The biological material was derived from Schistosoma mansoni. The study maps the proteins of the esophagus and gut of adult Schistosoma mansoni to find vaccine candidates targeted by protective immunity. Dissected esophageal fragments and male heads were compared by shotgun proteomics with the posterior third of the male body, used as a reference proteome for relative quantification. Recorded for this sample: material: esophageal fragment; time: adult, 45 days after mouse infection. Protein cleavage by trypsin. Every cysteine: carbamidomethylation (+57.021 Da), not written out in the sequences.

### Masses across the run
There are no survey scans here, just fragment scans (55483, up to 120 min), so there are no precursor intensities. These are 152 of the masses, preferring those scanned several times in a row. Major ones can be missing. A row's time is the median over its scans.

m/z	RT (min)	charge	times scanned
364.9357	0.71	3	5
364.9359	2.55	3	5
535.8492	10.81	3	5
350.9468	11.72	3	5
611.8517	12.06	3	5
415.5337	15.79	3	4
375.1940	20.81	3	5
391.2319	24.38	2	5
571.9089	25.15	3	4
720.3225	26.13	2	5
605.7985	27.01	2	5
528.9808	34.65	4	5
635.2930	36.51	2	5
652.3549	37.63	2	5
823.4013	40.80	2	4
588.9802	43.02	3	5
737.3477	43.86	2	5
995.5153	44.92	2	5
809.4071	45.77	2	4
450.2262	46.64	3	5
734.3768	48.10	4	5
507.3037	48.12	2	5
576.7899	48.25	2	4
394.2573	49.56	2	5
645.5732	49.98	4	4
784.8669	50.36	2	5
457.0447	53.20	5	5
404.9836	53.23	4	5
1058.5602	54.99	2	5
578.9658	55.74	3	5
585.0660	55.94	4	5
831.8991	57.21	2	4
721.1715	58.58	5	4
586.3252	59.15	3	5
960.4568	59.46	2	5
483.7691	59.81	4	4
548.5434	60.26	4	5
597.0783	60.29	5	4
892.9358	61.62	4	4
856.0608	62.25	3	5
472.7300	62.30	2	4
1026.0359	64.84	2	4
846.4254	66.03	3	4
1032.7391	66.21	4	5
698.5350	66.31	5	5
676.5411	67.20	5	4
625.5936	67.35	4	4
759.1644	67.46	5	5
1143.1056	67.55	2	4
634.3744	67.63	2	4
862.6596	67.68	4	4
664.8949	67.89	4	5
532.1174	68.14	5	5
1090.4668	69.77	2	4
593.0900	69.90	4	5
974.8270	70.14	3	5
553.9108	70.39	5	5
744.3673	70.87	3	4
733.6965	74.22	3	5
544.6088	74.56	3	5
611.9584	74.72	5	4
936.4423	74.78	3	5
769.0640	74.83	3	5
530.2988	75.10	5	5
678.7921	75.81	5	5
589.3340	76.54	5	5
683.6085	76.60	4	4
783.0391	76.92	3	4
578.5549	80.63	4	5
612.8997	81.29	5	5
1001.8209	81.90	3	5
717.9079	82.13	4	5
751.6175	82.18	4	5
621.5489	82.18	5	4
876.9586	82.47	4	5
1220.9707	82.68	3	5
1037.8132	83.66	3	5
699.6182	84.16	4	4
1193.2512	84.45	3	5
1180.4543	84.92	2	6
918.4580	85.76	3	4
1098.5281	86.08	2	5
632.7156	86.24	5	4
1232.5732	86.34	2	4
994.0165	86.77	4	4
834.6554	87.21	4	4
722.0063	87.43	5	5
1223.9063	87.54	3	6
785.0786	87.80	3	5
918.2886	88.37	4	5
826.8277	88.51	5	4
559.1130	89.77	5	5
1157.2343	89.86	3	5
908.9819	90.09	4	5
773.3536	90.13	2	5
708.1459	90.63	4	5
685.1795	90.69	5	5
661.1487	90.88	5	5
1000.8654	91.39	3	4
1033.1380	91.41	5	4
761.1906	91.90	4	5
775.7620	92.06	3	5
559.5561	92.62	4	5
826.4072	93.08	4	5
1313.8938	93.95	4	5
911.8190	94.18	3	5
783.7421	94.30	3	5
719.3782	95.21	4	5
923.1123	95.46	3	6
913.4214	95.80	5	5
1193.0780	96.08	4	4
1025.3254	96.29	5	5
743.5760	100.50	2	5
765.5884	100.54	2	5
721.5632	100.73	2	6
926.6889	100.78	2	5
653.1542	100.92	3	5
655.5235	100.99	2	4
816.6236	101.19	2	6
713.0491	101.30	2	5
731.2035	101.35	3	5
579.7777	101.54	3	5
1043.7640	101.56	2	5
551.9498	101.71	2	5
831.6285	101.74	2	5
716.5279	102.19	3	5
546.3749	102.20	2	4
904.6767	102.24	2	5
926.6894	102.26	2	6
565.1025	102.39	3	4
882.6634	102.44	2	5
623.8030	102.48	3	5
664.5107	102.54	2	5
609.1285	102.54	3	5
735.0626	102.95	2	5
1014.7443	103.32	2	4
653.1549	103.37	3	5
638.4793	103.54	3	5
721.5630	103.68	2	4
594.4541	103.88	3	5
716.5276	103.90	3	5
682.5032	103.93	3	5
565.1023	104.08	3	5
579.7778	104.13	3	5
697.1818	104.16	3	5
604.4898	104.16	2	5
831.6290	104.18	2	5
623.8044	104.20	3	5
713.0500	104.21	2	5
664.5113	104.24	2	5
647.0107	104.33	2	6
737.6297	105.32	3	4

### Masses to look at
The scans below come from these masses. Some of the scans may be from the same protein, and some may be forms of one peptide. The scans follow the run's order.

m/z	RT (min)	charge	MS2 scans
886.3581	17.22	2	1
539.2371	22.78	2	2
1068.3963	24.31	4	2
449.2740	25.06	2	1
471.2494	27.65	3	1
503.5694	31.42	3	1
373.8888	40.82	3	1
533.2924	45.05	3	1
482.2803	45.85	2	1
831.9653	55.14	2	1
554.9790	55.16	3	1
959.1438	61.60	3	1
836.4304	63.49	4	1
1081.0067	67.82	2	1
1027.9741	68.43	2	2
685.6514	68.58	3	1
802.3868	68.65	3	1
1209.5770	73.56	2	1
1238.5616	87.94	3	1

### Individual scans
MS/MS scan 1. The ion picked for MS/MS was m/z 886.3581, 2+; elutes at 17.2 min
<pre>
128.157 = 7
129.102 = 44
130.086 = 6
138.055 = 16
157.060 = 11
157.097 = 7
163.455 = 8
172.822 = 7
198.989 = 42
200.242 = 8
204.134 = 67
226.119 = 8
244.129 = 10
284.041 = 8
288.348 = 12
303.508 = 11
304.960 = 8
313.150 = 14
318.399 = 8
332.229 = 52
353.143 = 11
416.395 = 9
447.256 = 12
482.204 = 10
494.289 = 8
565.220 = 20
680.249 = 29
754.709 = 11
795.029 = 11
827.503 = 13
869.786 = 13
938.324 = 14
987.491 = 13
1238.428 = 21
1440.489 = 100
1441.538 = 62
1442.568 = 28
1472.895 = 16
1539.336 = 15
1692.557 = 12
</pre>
Proposed sequence: VGSSPDDEEEEEDKGK with a sodium ion in place of a proton (+21.982 Da) (unlocalised) (fairly confident)
Annotated peaks: 1440.489 is b13 | 204.134 is y2 | 332.229 is y3 | 129.102 is a2 | 680.249 is b7 | 565.220 is b6 | 313.150 is b4-H2O | 447.256 is y4 | 244.129 is b3 | 226.119 is b3-H2O | 157.097 is b2 | 130.086 is y1-NH3

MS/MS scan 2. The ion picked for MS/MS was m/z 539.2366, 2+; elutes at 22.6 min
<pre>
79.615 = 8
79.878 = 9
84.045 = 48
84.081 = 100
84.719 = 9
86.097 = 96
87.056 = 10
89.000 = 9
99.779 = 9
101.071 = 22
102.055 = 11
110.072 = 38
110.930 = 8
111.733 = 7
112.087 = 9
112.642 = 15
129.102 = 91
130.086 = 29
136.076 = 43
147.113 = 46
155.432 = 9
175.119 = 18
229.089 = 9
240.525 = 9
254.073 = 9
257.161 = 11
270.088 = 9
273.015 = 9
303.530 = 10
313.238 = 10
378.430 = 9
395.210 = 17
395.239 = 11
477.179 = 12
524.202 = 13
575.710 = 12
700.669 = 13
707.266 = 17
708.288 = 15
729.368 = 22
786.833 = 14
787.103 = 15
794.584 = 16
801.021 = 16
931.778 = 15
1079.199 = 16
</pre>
Proposed sequence: unknown

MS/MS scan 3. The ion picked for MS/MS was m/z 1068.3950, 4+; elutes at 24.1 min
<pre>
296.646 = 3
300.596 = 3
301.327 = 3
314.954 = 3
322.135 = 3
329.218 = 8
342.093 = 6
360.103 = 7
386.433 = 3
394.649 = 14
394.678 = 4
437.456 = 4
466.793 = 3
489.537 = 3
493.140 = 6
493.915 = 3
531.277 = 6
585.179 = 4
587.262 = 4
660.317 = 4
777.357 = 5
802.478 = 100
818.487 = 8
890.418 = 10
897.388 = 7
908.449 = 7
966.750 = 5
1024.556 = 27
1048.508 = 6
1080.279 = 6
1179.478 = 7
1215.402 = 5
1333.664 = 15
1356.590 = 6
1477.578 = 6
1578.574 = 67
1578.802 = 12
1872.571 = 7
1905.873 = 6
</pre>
Proposed sequence: unassigned

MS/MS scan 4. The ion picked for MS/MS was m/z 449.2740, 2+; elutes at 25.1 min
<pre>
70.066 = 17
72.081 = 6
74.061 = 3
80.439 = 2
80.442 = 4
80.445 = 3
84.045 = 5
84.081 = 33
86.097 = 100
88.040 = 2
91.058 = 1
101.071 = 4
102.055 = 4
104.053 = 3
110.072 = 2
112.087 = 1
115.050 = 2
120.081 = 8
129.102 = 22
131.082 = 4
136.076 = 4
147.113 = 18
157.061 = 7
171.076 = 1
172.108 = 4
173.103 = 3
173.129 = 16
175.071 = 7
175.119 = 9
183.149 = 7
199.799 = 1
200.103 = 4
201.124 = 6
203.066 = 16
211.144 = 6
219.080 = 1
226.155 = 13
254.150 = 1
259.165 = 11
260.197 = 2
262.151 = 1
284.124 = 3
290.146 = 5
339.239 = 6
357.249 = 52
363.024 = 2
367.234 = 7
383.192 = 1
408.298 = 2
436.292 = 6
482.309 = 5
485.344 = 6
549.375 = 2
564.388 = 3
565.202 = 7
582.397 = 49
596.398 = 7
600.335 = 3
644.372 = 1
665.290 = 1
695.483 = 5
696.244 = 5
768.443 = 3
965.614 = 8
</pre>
Proposed sequence: SDLPKPIK (confident)
Annotated peaks: 86.097 is immonium L/I | 357.249 is y3 | 582.397 is y5 | 84.081 is immonium K-NH3 | 129.102 is y1-H2O | 147.113 is y1 | 70.066 is immonium P | 203.066 is b2 | 226.155 is internal-PK | 175.071 is a2 | 183.149 is internal-LP-CO | 436.292 is internal-LPKP | 211.144 is internal-LP | 485.344 is y4 | 339.239 is y3-H2O | 695.483 is y6 | 260.197 is y2 | 88.040 is immonium D | 262.151 is b5-H2O^2

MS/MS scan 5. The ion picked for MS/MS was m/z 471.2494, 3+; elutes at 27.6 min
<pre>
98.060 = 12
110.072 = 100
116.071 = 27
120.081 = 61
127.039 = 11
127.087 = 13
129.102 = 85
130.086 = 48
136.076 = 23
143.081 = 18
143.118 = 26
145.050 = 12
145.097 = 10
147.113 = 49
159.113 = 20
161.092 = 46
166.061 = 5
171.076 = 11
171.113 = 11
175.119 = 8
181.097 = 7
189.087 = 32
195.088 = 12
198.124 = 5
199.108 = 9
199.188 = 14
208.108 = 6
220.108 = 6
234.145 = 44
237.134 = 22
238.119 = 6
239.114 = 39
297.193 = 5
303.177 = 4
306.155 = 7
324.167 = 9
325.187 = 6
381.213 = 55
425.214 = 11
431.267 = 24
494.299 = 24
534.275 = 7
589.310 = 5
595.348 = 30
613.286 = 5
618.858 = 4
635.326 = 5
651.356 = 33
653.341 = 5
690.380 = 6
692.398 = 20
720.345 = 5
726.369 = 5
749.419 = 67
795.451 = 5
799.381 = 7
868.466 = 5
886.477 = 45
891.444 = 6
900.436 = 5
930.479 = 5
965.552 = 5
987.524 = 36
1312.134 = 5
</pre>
Proposed sequence: TSVHTHGPTIFSK (confident)
Annotated peaks: 110.072 is immonium H | 129.102 is y1-H2O | 749.419 is y7 | 120.081 is immonium F | 381.213 is y3 | 147.113 is y1 | 130.086 is y1-NH3 | 161.092 is a2 | 886.477 is y8 | 234.145 is y2 | 239.114 is internal-HT | 987.524 is y9 | 189.087 is b2 | 595.348 is y5 | 494.299 is y4 | 237.134 is internal-VH | 692.398 is y6 | 195.088 is internal-HG | 171.113 is internal-PT-CO | 425.214 is b4 | 171.076 is b2-H2O | 199.108 is internal-PT | 324.167 is internal-SVH | 181.097 is internal-PT-H2O | 799.381 is b8-H2O | 306.155 is internal-SVH-H2O | 868.466 is y8-H2O | 900.436 is b9-H2O | 720.345 is b7

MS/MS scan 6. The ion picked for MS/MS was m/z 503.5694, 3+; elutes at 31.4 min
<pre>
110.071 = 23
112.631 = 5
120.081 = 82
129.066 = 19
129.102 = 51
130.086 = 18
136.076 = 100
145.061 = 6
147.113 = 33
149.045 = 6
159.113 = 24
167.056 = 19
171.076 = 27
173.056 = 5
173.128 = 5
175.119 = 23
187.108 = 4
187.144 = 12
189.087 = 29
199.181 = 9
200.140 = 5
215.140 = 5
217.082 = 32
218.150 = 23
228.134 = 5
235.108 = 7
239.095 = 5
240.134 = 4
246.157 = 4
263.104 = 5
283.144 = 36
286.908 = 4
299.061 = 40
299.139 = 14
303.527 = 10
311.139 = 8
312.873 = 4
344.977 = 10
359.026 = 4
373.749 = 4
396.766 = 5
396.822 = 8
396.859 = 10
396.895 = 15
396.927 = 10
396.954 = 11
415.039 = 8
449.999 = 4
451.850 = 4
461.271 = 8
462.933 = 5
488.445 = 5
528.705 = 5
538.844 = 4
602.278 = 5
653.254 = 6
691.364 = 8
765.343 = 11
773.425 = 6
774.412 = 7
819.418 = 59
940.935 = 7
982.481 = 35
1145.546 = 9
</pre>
Proposed sequence: TDFYYGATEKDAK (confident)
Annotated peaks: 136.076 is immonium Y | 120.081 is immonium F | 819.418 is y8 | 129.102 is y1-H2O | 283.144 is internal-FY-CO | 982.481 is y9 | 147.113 is y1 | 217.082 is b2 | 189.087 is a2 | 218.150 is y2 | 129.066 is internal-GA | 130.086 is y1-NH3 | 1145.546 is y10 | 311.139 is internal-FY | 691.364 is y6 | 461.271 is y4 | 235.108 is internal-DF-CO | 200.140 is y2-H2O | 263.104 is internal-DF

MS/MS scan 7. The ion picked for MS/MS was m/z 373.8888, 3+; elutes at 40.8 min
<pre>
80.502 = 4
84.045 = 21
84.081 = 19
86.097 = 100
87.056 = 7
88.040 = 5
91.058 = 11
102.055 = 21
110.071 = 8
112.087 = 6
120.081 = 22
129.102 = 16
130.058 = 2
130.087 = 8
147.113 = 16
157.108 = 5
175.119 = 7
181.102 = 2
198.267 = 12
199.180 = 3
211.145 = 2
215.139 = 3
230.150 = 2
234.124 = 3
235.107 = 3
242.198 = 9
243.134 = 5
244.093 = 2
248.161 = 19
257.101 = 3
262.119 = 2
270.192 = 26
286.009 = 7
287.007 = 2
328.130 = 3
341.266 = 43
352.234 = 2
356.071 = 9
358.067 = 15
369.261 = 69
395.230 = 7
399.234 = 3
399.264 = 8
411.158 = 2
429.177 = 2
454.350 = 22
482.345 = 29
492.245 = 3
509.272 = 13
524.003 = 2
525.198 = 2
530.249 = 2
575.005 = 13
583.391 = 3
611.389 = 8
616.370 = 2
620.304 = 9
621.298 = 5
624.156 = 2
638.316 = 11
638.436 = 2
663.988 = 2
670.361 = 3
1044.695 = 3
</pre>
Proposed sequence: RLVLENFTK (confident)
Annotated peaks: 86.097 is immonium L/I | 369.261 is b3 | 341.266 is a3 | 482.345 is b4 | 270.192 is b2 | 120.081 is immonium F | 454.350 is a4 | 84.045 is immonium E-H2O | 102.055 is immonium E | 84.081 is immonium K-NH3 | 248.161 is y2 | 129.102 is y1-H2O | 147.113 is y1 | 509.272 is y4 | 638.316 is y5 | 242.198 is a2 | 620.304 is y5-H2O | 130.087 is y1-NH3 | 611.389 is b5 | 395.230 is y3 | 87.056 is immonium N | 112.087 is immonium R-NH3 | 243.134 is internal-LE | 215.139 is internal-LE-CO | 492.245 is y4-NH3 | 583.391 is a5 | 234.124 is internal-NF-CO | 230.150 is y2-H2O | 262.119 is internal-NF | 244.093 is internal-EN | 352.234 is b3-NH3

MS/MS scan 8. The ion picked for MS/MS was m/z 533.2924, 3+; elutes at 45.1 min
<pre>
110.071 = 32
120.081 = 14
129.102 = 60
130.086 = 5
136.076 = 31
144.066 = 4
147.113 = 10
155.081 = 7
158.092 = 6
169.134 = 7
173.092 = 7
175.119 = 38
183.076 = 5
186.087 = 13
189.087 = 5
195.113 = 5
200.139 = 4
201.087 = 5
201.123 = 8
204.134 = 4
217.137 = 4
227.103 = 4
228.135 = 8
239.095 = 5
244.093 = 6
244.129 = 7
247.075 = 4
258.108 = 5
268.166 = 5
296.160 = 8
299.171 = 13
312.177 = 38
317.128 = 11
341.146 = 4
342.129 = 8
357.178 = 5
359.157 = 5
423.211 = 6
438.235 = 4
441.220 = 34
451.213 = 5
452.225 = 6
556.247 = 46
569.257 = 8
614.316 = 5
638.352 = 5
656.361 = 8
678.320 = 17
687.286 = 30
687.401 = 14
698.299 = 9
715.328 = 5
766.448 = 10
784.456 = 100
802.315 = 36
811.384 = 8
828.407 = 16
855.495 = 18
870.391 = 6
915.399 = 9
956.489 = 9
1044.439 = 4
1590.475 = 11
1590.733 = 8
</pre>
Proposed sequence: EAIMANLAPPKDLSK (fairly confident)
Annotated peaks: 784.456 is y7 | 129.102 is y1-H2O | 855.495 is y8 | 687.401 is y6 | 299.171 is internal-ANL | 317.128 is internal-MAN | 147.113 is y1 | 766.448 is y7-H2O | 296.160 is b3-H2O | 173.092 is a2 | 130.086 is y1-NH3 | 638.352 is internal-PPKDLS | 201.087 is b2 | 183.076 is b2-H2O | 438.235 is internal-PPKD
Likely also present: KDDLNELKQELDMDEHR (4+), giving 175.119 is y1 | 244.129 is b2 | 312.177 is y2 | 359.157 is b3 | 441.220 is y3 | 556.247 is y4 | 687.286 is y5 | 715.328 is b6 | 802.315 is y6 | 828.407 is b7 | 915.399 is y7 | 1044.439 is y8

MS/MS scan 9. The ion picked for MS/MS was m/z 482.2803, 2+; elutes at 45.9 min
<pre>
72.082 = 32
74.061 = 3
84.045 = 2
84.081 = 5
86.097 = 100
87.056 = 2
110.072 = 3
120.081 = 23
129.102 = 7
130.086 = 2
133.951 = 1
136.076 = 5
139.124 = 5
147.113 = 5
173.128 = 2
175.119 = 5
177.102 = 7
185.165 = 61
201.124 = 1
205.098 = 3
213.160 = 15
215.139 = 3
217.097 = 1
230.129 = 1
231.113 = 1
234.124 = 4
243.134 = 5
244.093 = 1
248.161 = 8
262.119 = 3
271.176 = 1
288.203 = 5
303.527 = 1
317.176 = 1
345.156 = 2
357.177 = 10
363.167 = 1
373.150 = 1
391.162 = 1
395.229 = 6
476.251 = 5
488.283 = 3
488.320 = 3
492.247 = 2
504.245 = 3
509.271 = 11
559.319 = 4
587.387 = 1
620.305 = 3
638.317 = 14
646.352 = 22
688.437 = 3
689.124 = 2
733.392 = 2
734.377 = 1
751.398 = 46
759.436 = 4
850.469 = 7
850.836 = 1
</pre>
Compared with scan 7, this peptide measures about 156.10 Da lighter. Recurring here: scan 7's y1, y2, y3, y4 and y5. Moved by the same mass: scan 7's b3 to 213.160 (b2 here).
Proposed sequence: LVLENFTK (confident)
Annotated peaks: 86.097 is immonium L/I | 185.165 is a2 | 751.398 is y6 | 72.082 is immonium V | 120.081 is immonium F | 213.160 is b2 | 638.317 is y5 | 509.271 is y4 | 357.177 is internal-LEN | 248.161 is y2 | 850.469 is y7 | 129.102 is y1-H2O | 395.229 is y3 | 147.113 is y1 | 84.081 is immonium K-NH3 | 243.134 is internal-LE | 234.124 is internal-NF-CO | 215.139 is internal-LE-CO | 262.119 is internal-NF | 504.245 is internal-LENF | 620.305 is y5-H2O | 74.061 is immonium T | 492.247 is y4-NH3 | 87.056 is immonium N | 84.045 is immonium E-H2O | 130.086 is y1-NH3 | 345.156 is internal-NFT-H2O | 733.392 is y6-H2O | 734.377 is y6-NH3 | 391.162 is internal-ENF | 244.093 is internal-EN | 363.167 is internal-NFT | 373.150 is internal-ENF-H2O

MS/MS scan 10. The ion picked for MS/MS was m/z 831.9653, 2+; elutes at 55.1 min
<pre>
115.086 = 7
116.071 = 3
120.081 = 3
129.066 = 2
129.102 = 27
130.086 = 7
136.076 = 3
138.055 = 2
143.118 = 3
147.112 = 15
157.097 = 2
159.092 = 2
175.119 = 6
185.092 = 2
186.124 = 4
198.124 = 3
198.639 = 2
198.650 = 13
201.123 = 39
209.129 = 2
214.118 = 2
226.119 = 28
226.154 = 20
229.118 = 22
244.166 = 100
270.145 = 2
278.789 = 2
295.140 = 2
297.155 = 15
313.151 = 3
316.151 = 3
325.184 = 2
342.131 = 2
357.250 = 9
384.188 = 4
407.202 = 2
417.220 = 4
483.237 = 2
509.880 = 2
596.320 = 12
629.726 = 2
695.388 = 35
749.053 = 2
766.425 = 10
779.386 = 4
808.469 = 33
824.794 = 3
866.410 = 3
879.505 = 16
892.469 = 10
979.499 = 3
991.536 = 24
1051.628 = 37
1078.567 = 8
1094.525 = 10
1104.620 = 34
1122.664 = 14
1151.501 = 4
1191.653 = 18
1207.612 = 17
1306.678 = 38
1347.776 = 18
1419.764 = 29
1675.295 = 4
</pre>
Proposed sequence: DISPQAPTHFLVIPK (confident)
Annotated peaks: 244.166 is y2 | 201.123 is a2 | 1306.678 is b12 | 1051.628 is y9 | 695.388 is internal-PTHFLV | 1419.764 is b13 | 226.119 is internal-PQ | 129.102 is y1-H2O | 229.118 is b2 | 226.154 is y2-H2O | 1347.776 is y12 | 1207.612 is b11 | 297.155 is internal-PQA | 147.112 is y1 | 1122.664 is y10 | 596.320 is internal-PTHFL | 1094.525 is b10 | 357.250 is y3 | 130.086 is y1-NH3 | 384.188 is internal-SPQA | 120.081 is immonium F | 198.124 is internal-PQ-CO | 313.151 is internal-SPQ | 316.151 is b3 | 157.097 is internal-SP-CO | 407.202 is internal-APTH | 483.237 is internal-PTHF | 185.092 is internal-SP | 270.145 is internal-APT | 295.140 is internal-SPQ-H2O

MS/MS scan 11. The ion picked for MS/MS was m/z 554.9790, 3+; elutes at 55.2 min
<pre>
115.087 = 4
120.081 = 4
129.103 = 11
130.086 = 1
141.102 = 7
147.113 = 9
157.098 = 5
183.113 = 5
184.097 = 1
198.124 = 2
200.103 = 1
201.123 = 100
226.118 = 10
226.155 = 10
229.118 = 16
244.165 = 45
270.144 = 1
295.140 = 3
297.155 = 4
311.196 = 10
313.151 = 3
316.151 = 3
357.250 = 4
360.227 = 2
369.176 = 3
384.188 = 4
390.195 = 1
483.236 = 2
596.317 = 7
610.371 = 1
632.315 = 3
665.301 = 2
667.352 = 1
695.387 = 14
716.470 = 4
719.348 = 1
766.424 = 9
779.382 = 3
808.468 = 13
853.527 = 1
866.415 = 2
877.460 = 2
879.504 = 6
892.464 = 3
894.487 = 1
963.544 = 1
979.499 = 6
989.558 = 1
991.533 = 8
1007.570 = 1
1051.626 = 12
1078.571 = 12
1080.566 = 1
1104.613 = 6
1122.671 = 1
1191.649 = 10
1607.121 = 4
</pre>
The same neutral mass as scan 10, in a different charge state and at about the same time. The peaks in common include scan 10's b2, b3, y1, y2, y3, y9 and y10.
Proposed sequence: DISPQAPTHFLVIPK (confident)
Annotated peaks: 201.123 is a2 | 244.165 is y2 | 229.118 is b2 | 695.387 is internal-PTHFLV | 1051.626 is y9 | 129.103 is y1-H2O | 226.118 is internal-PQ | 226.155 is y2-H2O | 147.113 is y1 | 596.317 is internal-PTHFL | 120.081 is immonium F | 716.470 is y6 | 357.250 is y3 | 297.155 is internal-PQA | 384.188 is internal-SPQA | 295.140 is internal-SPQ-H2O | 313.151 is internal-SPQ | 316.151 is b3 | 632.315 is internal-PQAPTH | 198.124 is internal-PQ-CO | 483.236 is internal-PTHF | 360.227 is internal-FLV | 1122.671 is y10 | 130.086 is y1-NH3 | 270.144 is internal-APT | 200.103 is internal-QA | 853.527 is y7

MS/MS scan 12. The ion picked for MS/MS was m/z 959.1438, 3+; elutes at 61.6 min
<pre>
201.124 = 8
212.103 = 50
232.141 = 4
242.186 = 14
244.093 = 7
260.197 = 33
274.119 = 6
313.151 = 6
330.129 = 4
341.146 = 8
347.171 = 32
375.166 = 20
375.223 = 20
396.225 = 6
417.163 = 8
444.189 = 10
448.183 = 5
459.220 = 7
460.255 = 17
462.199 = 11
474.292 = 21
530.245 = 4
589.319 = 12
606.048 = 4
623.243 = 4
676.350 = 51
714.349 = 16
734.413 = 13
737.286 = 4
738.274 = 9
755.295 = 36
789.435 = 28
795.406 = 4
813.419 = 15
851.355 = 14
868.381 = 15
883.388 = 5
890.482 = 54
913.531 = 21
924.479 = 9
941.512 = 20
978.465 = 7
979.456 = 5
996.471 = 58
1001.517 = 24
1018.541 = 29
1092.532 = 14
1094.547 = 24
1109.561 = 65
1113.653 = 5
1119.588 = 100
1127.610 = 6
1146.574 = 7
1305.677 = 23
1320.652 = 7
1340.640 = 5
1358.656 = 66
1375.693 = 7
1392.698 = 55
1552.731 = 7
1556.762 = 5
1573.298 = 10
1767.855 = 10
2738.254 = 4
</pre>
Proposed sequence: LKPNEGNGADLPNYSWTQTLSDVDIK (confident)
Annotated peaks: 1119.588 is y10 | 1109.561 is b11 | 996.471 is b10 | 1392.698 is y12 | 890.482 is y8 | 676.350 is y6 | 212.103 is internal-PN | 260.197 is y2 | 1018.541 is y9 | 789.435 is y7 | 1001.517 is y9-NH3 | 1305.677 is y11 | 474.292 is y4 | 375.223 is y3 | 375.166 is internal-PNY | 1092.532 is b11-NH3 | 242.186 is b2 | 589.319 is y5 | 462.199 is internal-PNYS | 417.163 is internal-SDVD | 341.146 is internal-PNE | 201.124 is internal-LS | 244.093 is internal-NE | 978.465 is b10-H2O | 1552.731 is b15-H2O | 1320.652 is b13 | 274.119 is internal-SW | 979.456 is b10-NH3 | 330.129 is internal-DVD

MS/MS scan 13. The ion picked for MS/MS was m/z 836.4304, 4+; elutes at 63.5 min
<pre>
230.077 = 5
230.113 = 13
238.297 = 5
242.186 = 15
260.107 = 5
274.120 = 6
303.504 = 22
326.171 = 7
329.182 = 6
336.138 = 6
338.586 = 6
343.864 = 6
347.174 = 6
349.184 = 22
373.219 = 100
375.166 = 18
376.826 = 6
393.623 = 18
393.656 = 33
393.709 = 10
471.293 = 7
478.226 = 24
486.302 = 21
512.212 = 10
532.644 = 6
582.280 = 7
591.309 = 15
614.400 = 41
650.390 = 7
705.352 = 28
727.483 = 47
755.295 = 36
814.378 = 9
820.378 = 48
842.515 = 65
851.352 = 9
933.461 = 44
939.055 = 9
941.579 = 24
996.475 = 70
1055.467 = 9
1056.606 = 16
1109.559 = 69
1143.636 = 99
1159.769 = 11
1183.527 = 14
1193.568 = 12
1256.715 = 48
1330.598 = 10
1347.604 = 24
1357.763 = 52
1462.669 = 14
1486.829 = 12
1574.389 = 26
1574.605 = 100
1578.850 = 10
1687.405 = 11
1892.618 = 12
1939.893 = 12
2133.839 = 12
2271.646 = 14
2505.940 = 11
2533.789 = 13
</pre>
Relative to scan 12, the neutral mass is about 467.28 Da heavier. The peaks in common include that scan's b2, b10 and b11. Moved by the same mass: scan 12's y2 to 727.483 (y6 here), y3 to 842.515 (y7 here), y4 to 941.579 (y8 here), y5 to 1056.606 (y9 here), y6 to 1143.636 (y10 here).
Proposed sequence: LKPNEGNGADLPNYSWTQTLSDVDIKIPTR (fairly confident)
Annotated peaks: 373.219 is y3 | 1143.636 is y10 | 996.475 is b10 | 1109.559 is b11 | 842.515 is y7 | 1357.763 is y12 | 1256.715 is y11 | 727.483 is y6 | 614.400 is y5 | 941.579 is y8 | 486.302 is y4 | 375.166 is internal-PNY | 1056.606 is y9 | 242.186 is b2 | 230.113 is internal-TQ | 512.212 is internal-PNEGN | 326.171 is internal-DLP | 471.293 is y8^2 | 274.120 is internal-SW

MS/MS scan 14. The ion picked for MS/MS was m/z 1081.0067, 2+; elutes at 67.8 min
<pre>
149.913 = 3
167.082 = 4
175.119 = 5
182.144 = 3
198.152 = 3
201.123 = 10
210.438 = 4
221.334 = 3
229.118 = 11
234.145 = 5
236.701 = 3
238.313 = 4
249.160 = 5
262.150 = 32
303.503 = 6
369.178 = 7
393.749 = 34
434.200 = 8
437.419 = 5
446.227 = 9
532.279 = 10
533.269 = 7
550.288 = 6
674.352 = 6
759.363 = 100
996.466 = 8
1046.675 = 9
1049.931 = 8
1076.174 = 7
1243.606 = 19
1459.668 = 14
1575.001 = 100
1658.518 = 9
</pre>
Proposed sequence: DLASVSESEWNALPEVGDSR (fairly confident)
Annotated peaks: 759.363 is y7 | 262.150 is y2 | 1243.606 is y11 | 229.118 is b2 | 201.123 is a2 | 434.200 is y4 | 369.178 is b4-H2O | 533.269 is y5 | 175.119 is y1

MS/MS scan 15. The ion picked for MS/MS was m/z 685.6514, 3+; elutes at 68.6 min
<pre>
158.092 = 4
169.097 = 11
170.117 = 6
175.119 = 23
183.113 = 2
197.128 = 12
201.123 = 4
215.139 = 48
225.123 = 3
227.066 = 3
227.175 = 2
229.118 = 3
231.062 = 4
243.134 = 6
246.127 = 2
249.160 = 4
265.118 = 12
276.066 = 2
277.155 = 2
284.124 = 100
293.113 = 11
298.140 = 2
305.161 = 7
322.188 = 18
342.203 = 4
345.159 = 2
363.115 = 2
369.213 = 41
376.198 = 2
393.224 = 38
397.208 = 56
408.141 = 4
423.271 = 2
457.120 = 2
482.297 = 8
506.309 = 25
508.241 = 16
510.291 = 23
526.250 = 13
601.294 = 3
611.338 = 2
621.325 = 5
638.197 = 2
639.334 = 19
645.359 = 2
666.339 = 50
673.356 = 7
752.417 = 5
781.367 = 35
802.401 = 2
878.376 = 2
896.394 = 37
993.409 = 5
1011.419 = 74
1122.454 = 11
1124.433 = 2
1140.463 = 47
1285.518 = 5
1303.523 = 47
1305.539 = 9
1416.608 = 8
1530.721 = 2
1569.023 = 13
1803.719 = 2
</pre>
Proposed sequence: EIPADIIYEDDDCLAFR (confident)
Annotated peaks: 284.124 is internal-PAD | 1011.419 is y8 | 397.208 is internal-IPAD | 666.339 is y5 | 215.139 is a2 | 1140.463 is y9 | 1303.523 is y10 | 393.224 is y3 | 896.394 is y7 | 781.367 is y6 | 506.309 is y4 | 510.291 is internal-PADII | 175.119 is y1 | 639.334 is b6 | 322.188 is y2 | 508.241 is b5-H2O | 526.250 is b5 | 265.118 is internal-YE-CO | 1122.454 is y9-H2O | 293.113 is internal-YE | 169.097 is internal-PA | 1416.608 is y11 | 305.161 is y2-NH3 | 673.356 is internal-PADIIY | 243.134 is b2 | 621.325 is b6-H2O | 1285.518 is y10-H2O | 752.417 is b7 | 993.409 is y8-H2O | 408.141 is internal-YED | 201.123 is internal-DI-CO | 231.062 is internal-DD | 249.160 is internal-IY-CO | 342.203 is internal-DII | 158.092 is y1-NH3 | 225.123 is b2-H2O | 229.118 is internal-DI | 878.376 is y7-H2O | 611.338 is a6 | 227.175 is internal-II | 345.159 is internal-CLA | 277.155 is internal-IY | 376.198 is y3-NH3 | 276.066 is internal-DC

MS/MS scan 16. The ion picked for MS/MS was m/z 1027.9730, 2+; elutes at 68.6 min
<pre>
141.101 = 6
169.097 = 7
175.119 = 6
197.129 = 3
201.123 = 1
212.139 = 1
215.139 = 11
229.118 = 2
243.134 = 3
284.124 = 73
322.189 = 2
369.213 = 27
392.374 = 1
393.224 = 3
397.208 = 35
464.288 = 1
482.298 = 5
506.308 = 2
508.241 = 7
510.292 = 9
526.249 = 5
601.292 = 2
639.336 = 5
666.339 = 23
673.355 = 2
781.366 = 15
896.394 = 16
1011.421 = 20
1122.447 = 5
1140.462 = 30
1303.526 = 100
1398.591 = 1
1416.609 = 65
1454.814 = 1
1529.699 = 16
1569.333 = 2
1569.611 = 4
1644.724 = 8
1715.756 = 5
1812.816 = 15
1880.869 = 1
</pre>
The same neutral mass as scan 15, in a different charge state and at about the same time. Recurring here: that scan's y4, y5, y6, y7, y8, y9, y10 and y11.
Proposed sequence: EIPADIIYEDDDCLAFR (confident)
Annotated peaks: 1303.526 is y10 | 284.124 is internal-PAD | 1416.609 is y11 | 397.208 is internal-IPAD | 1140.462 is y9 | 666.339 is y5 | 1011.421 is y8 | 896.394 is y7 | 1529.699 is y12 | 1812.816 is y15 | 781.366 is y6 | 215.139 is a2 | 510.292 is internal-PADII | 1644.724 is y13 | 169.097 is internal-PA | 508.241 is b5-H2O | 141.101 is internal-PA-CO | 175.119 is y1 | 526.249 is b5 | 1715.756 is y14 | 1122.447 is y9-H2O | 639.336 is b6 | 393.224 is y3 | 243.134 is b2 | 673.355 is internal-PADIIY | 322.189 is y2 | 229.118 is internal-DI | 506.308 is y4 | 201.123 is internal-DI-CO | 1398.591 is y11-H2O

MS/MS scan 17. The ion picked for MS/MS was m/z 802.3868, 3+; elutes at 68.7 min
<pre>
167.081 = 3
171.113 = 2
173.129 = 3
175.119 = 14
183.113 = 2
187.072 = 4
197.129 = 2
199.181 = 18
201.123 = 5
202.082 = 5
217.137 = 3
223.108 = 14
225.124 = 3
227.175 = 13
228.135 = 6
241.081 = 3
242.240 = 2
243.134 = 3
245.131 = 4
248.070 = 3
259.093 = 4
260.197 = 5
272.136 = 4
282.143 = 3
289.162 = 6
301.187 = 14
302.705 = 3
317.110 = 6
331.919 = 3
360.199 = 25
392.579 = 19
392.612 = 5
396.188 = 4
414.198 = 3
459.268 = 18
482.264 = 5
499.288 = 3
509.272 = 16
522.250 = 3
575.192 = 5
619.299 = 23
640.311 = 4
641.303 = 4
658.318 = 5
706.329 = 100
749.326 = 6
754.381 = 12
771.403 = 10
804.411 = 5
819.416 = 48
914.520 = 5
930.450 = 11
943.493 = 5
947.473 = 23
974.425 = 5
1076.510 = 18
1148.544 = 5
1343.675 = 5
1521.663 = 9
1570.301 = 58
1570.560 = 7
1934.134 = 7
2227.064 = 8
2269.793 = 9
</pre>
Proposed sequence: EGLNIMLISNDEEQLSCVANR (confident)
Annotated peaks: 706.329 is y6 | 819.416 is y7 | 360.199 is y3 | 947.473 is y8 | 619.299 is y5 | 1076.510 is y9 | 199.181 is internal-LI-CO | 459.268 is y4 | 509.272 is b5-H2O | 175.119 is y1 | 227.175 is internal-LI | 754.381 is b7-NH3 | 930.450 is y8-NH3 | 771.403 is b7 | 1521.663 is y13 | 317.110 is internal-SND | 228.135 is internal-LN | 289.162 is y2 | 658.318 is b6 | 202.082 is internal-SN | 201.123 is internal-IS | 272.136 is y2-NH3 | 640.311 is b6-H2O | 641.303 is b6-NH3 | 245.131 is internal-IM | 187.072 is b2 | 396.188 is b4-H2O | 259.093 is internal-EE | 414.198 is b4 | 241.081 is internal-EE-H2O | 173.129 is internal-IS-CO | 248.070 is internal-SC | 217.137 is internal-IM-CO | 282.143 is b3-H2O | 183.113 is internal-IS-H2O | 171.113 is internal-GL

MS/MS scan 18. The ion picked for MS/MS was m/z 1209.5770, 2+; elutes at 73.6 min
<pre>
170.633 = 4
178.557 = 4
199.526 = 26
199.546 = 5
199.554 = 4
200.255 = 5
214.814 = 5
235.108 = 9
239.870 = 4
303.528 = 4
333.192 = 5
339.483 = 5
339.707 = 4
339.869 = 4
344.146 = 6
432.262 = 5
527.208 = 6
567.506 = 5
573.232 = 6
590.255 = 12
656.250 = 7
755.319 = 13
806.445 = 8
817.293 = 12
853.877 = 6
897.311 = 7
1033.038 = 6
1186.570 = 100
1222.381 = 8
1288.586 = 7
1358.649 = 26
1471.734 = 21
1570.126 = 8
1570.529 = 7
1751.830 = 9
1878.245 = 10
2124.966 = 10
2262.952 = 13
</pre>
Proposed sequence: DFNNVDEILTAPEGQDEVVWK (fairly confident)
Annotated peaks: 1186.570 is y10 | 1358.649 is y12 | 1471.734 is y13 | 590.255 is b5 | 817.293 is b7-NH3 | 235.108 is a2 | 656.250 is internal-PEGQDE | 527.208 is internal-PEGQD | 573.232 is b5-NH3 | 344.146 is internal-VDE | 333.192 is y2 | 432.262 is y3

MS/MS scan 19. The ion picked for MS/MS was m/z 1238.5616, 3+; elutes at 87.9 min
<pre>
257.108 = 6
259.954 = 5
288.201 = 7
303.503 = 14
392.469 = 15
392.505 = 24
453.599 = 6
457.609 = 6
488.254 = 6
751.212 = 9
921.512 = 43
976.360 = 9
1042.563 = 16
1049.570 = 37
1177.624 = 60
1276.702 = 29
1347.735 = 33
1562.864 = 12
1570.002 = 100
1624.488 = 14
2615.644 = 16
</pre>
Proposed sequence: AEEWCNWPDEPFEDMESTLAVQQYIQQTIR (tentative)
Annotated peaks: 1177.624 is y9 | 921.512 is y7 | 1049.570 is y8 | 1347.735 is y11 | 1276.702 is y10 | 976.360 is b7 | 288.201 is y2

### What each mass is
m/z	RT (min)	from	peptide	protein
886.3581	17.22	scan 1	VGSSPDDEEEEEDKGK with a sodium ion in place of a proton (+21.982 Da); the site is not settled	Nuclear migration protein nudC (G4LYV3)
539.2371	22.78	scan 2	unknown	-
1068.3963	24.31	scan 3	unknown	-
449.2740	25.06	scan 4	SDLPKPIK	Nuclear migration protein nudC (G4LYV3)
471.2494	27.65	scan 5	TSVHTHGPTIFSK	Putative histidine triad (Hit) protein (A0A3Q0KFK0)
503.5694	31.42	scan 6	TDFYYGATEKDAK	Nuclear migration protein nudC (G4LYV3)
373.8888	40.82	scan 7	RLVLENFTK	Nuclear migration protein nudC (G4LYV3)
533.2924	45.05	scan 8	EAIMANLAPPKDLSK	Nuclear migration protein nudC (G4LYV3)
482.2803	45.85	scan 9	LVLENFTK	Nuclear migration protein nudC (G4LYV3)
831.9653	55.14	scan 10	DISPQAPTHFLVIPK	Putative histidine triad (Hit) protein (A0A3Q0KFK0)
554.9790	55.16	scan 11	DISPQAPTHFLVIPK	Putative histidine triad (Hit) protein (A0A3Q0KFK0)
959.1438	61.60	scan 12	LKPNEGNGADLPNYSWTQTLSDVDIK	Nuclear migration protein nudC (G4LYV3)
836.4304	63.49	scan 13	LKPNEGNGADLPNYSWTQTLSDVDIKIPTR	Nuclear migration protein nudC (G4LYV3)
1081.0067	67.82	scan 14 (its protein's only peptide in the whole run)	DLASVSESEWNALPEVGDSR	Pre-mRNA-processing factor 6 (A0A5K4F1L5) (rests on one peptide)
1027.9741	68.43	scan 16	EIPADIIYEDDDCLAFR	Putative histidine triad (Hit) protein (A0A3Q0KFK0)
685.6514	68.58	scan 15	EIPADIIYEDDDCLAFR	Putative histidine triad (Hit) protein (A0A3Q0KFK0)
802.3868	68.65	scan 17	EGLNIMLISNDEEQLSCVANR	Steroid dehydrogenase, putative (A0A3Q0KSS8)
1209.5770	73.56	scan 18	DFNNVDEILTAPEGQDEVVWK	Mps one binder kinase activator-like 3 (Mob1 homolog 3) (Mob3) (A0A3Q0KK46)
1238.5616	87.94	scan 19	AEEWCNWPDEPFEDMESTLAVQQYIQQTIR (uncertain)	Mps one binder kinase activator-like 3 (Mob1 homolog 3) (Mob3) (A0A3Q0KK46), if the peptide is right

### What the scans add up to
- Scans 1, 4, 6, 7, 8, 9, 12 and 13: 8 peptides of Nuclear migration protein nudC (G4LYV3). These scans cover residues 33-54, 87-101 and 129-182 of its 325 residues.
- Scans 5, 10, 11, 15 and 16: 3 peptides of Putative histidine triad (Hit) protein (A0A3Q0KFK0). These scans cover residues 10-22 and 27-58 of its 127 residues.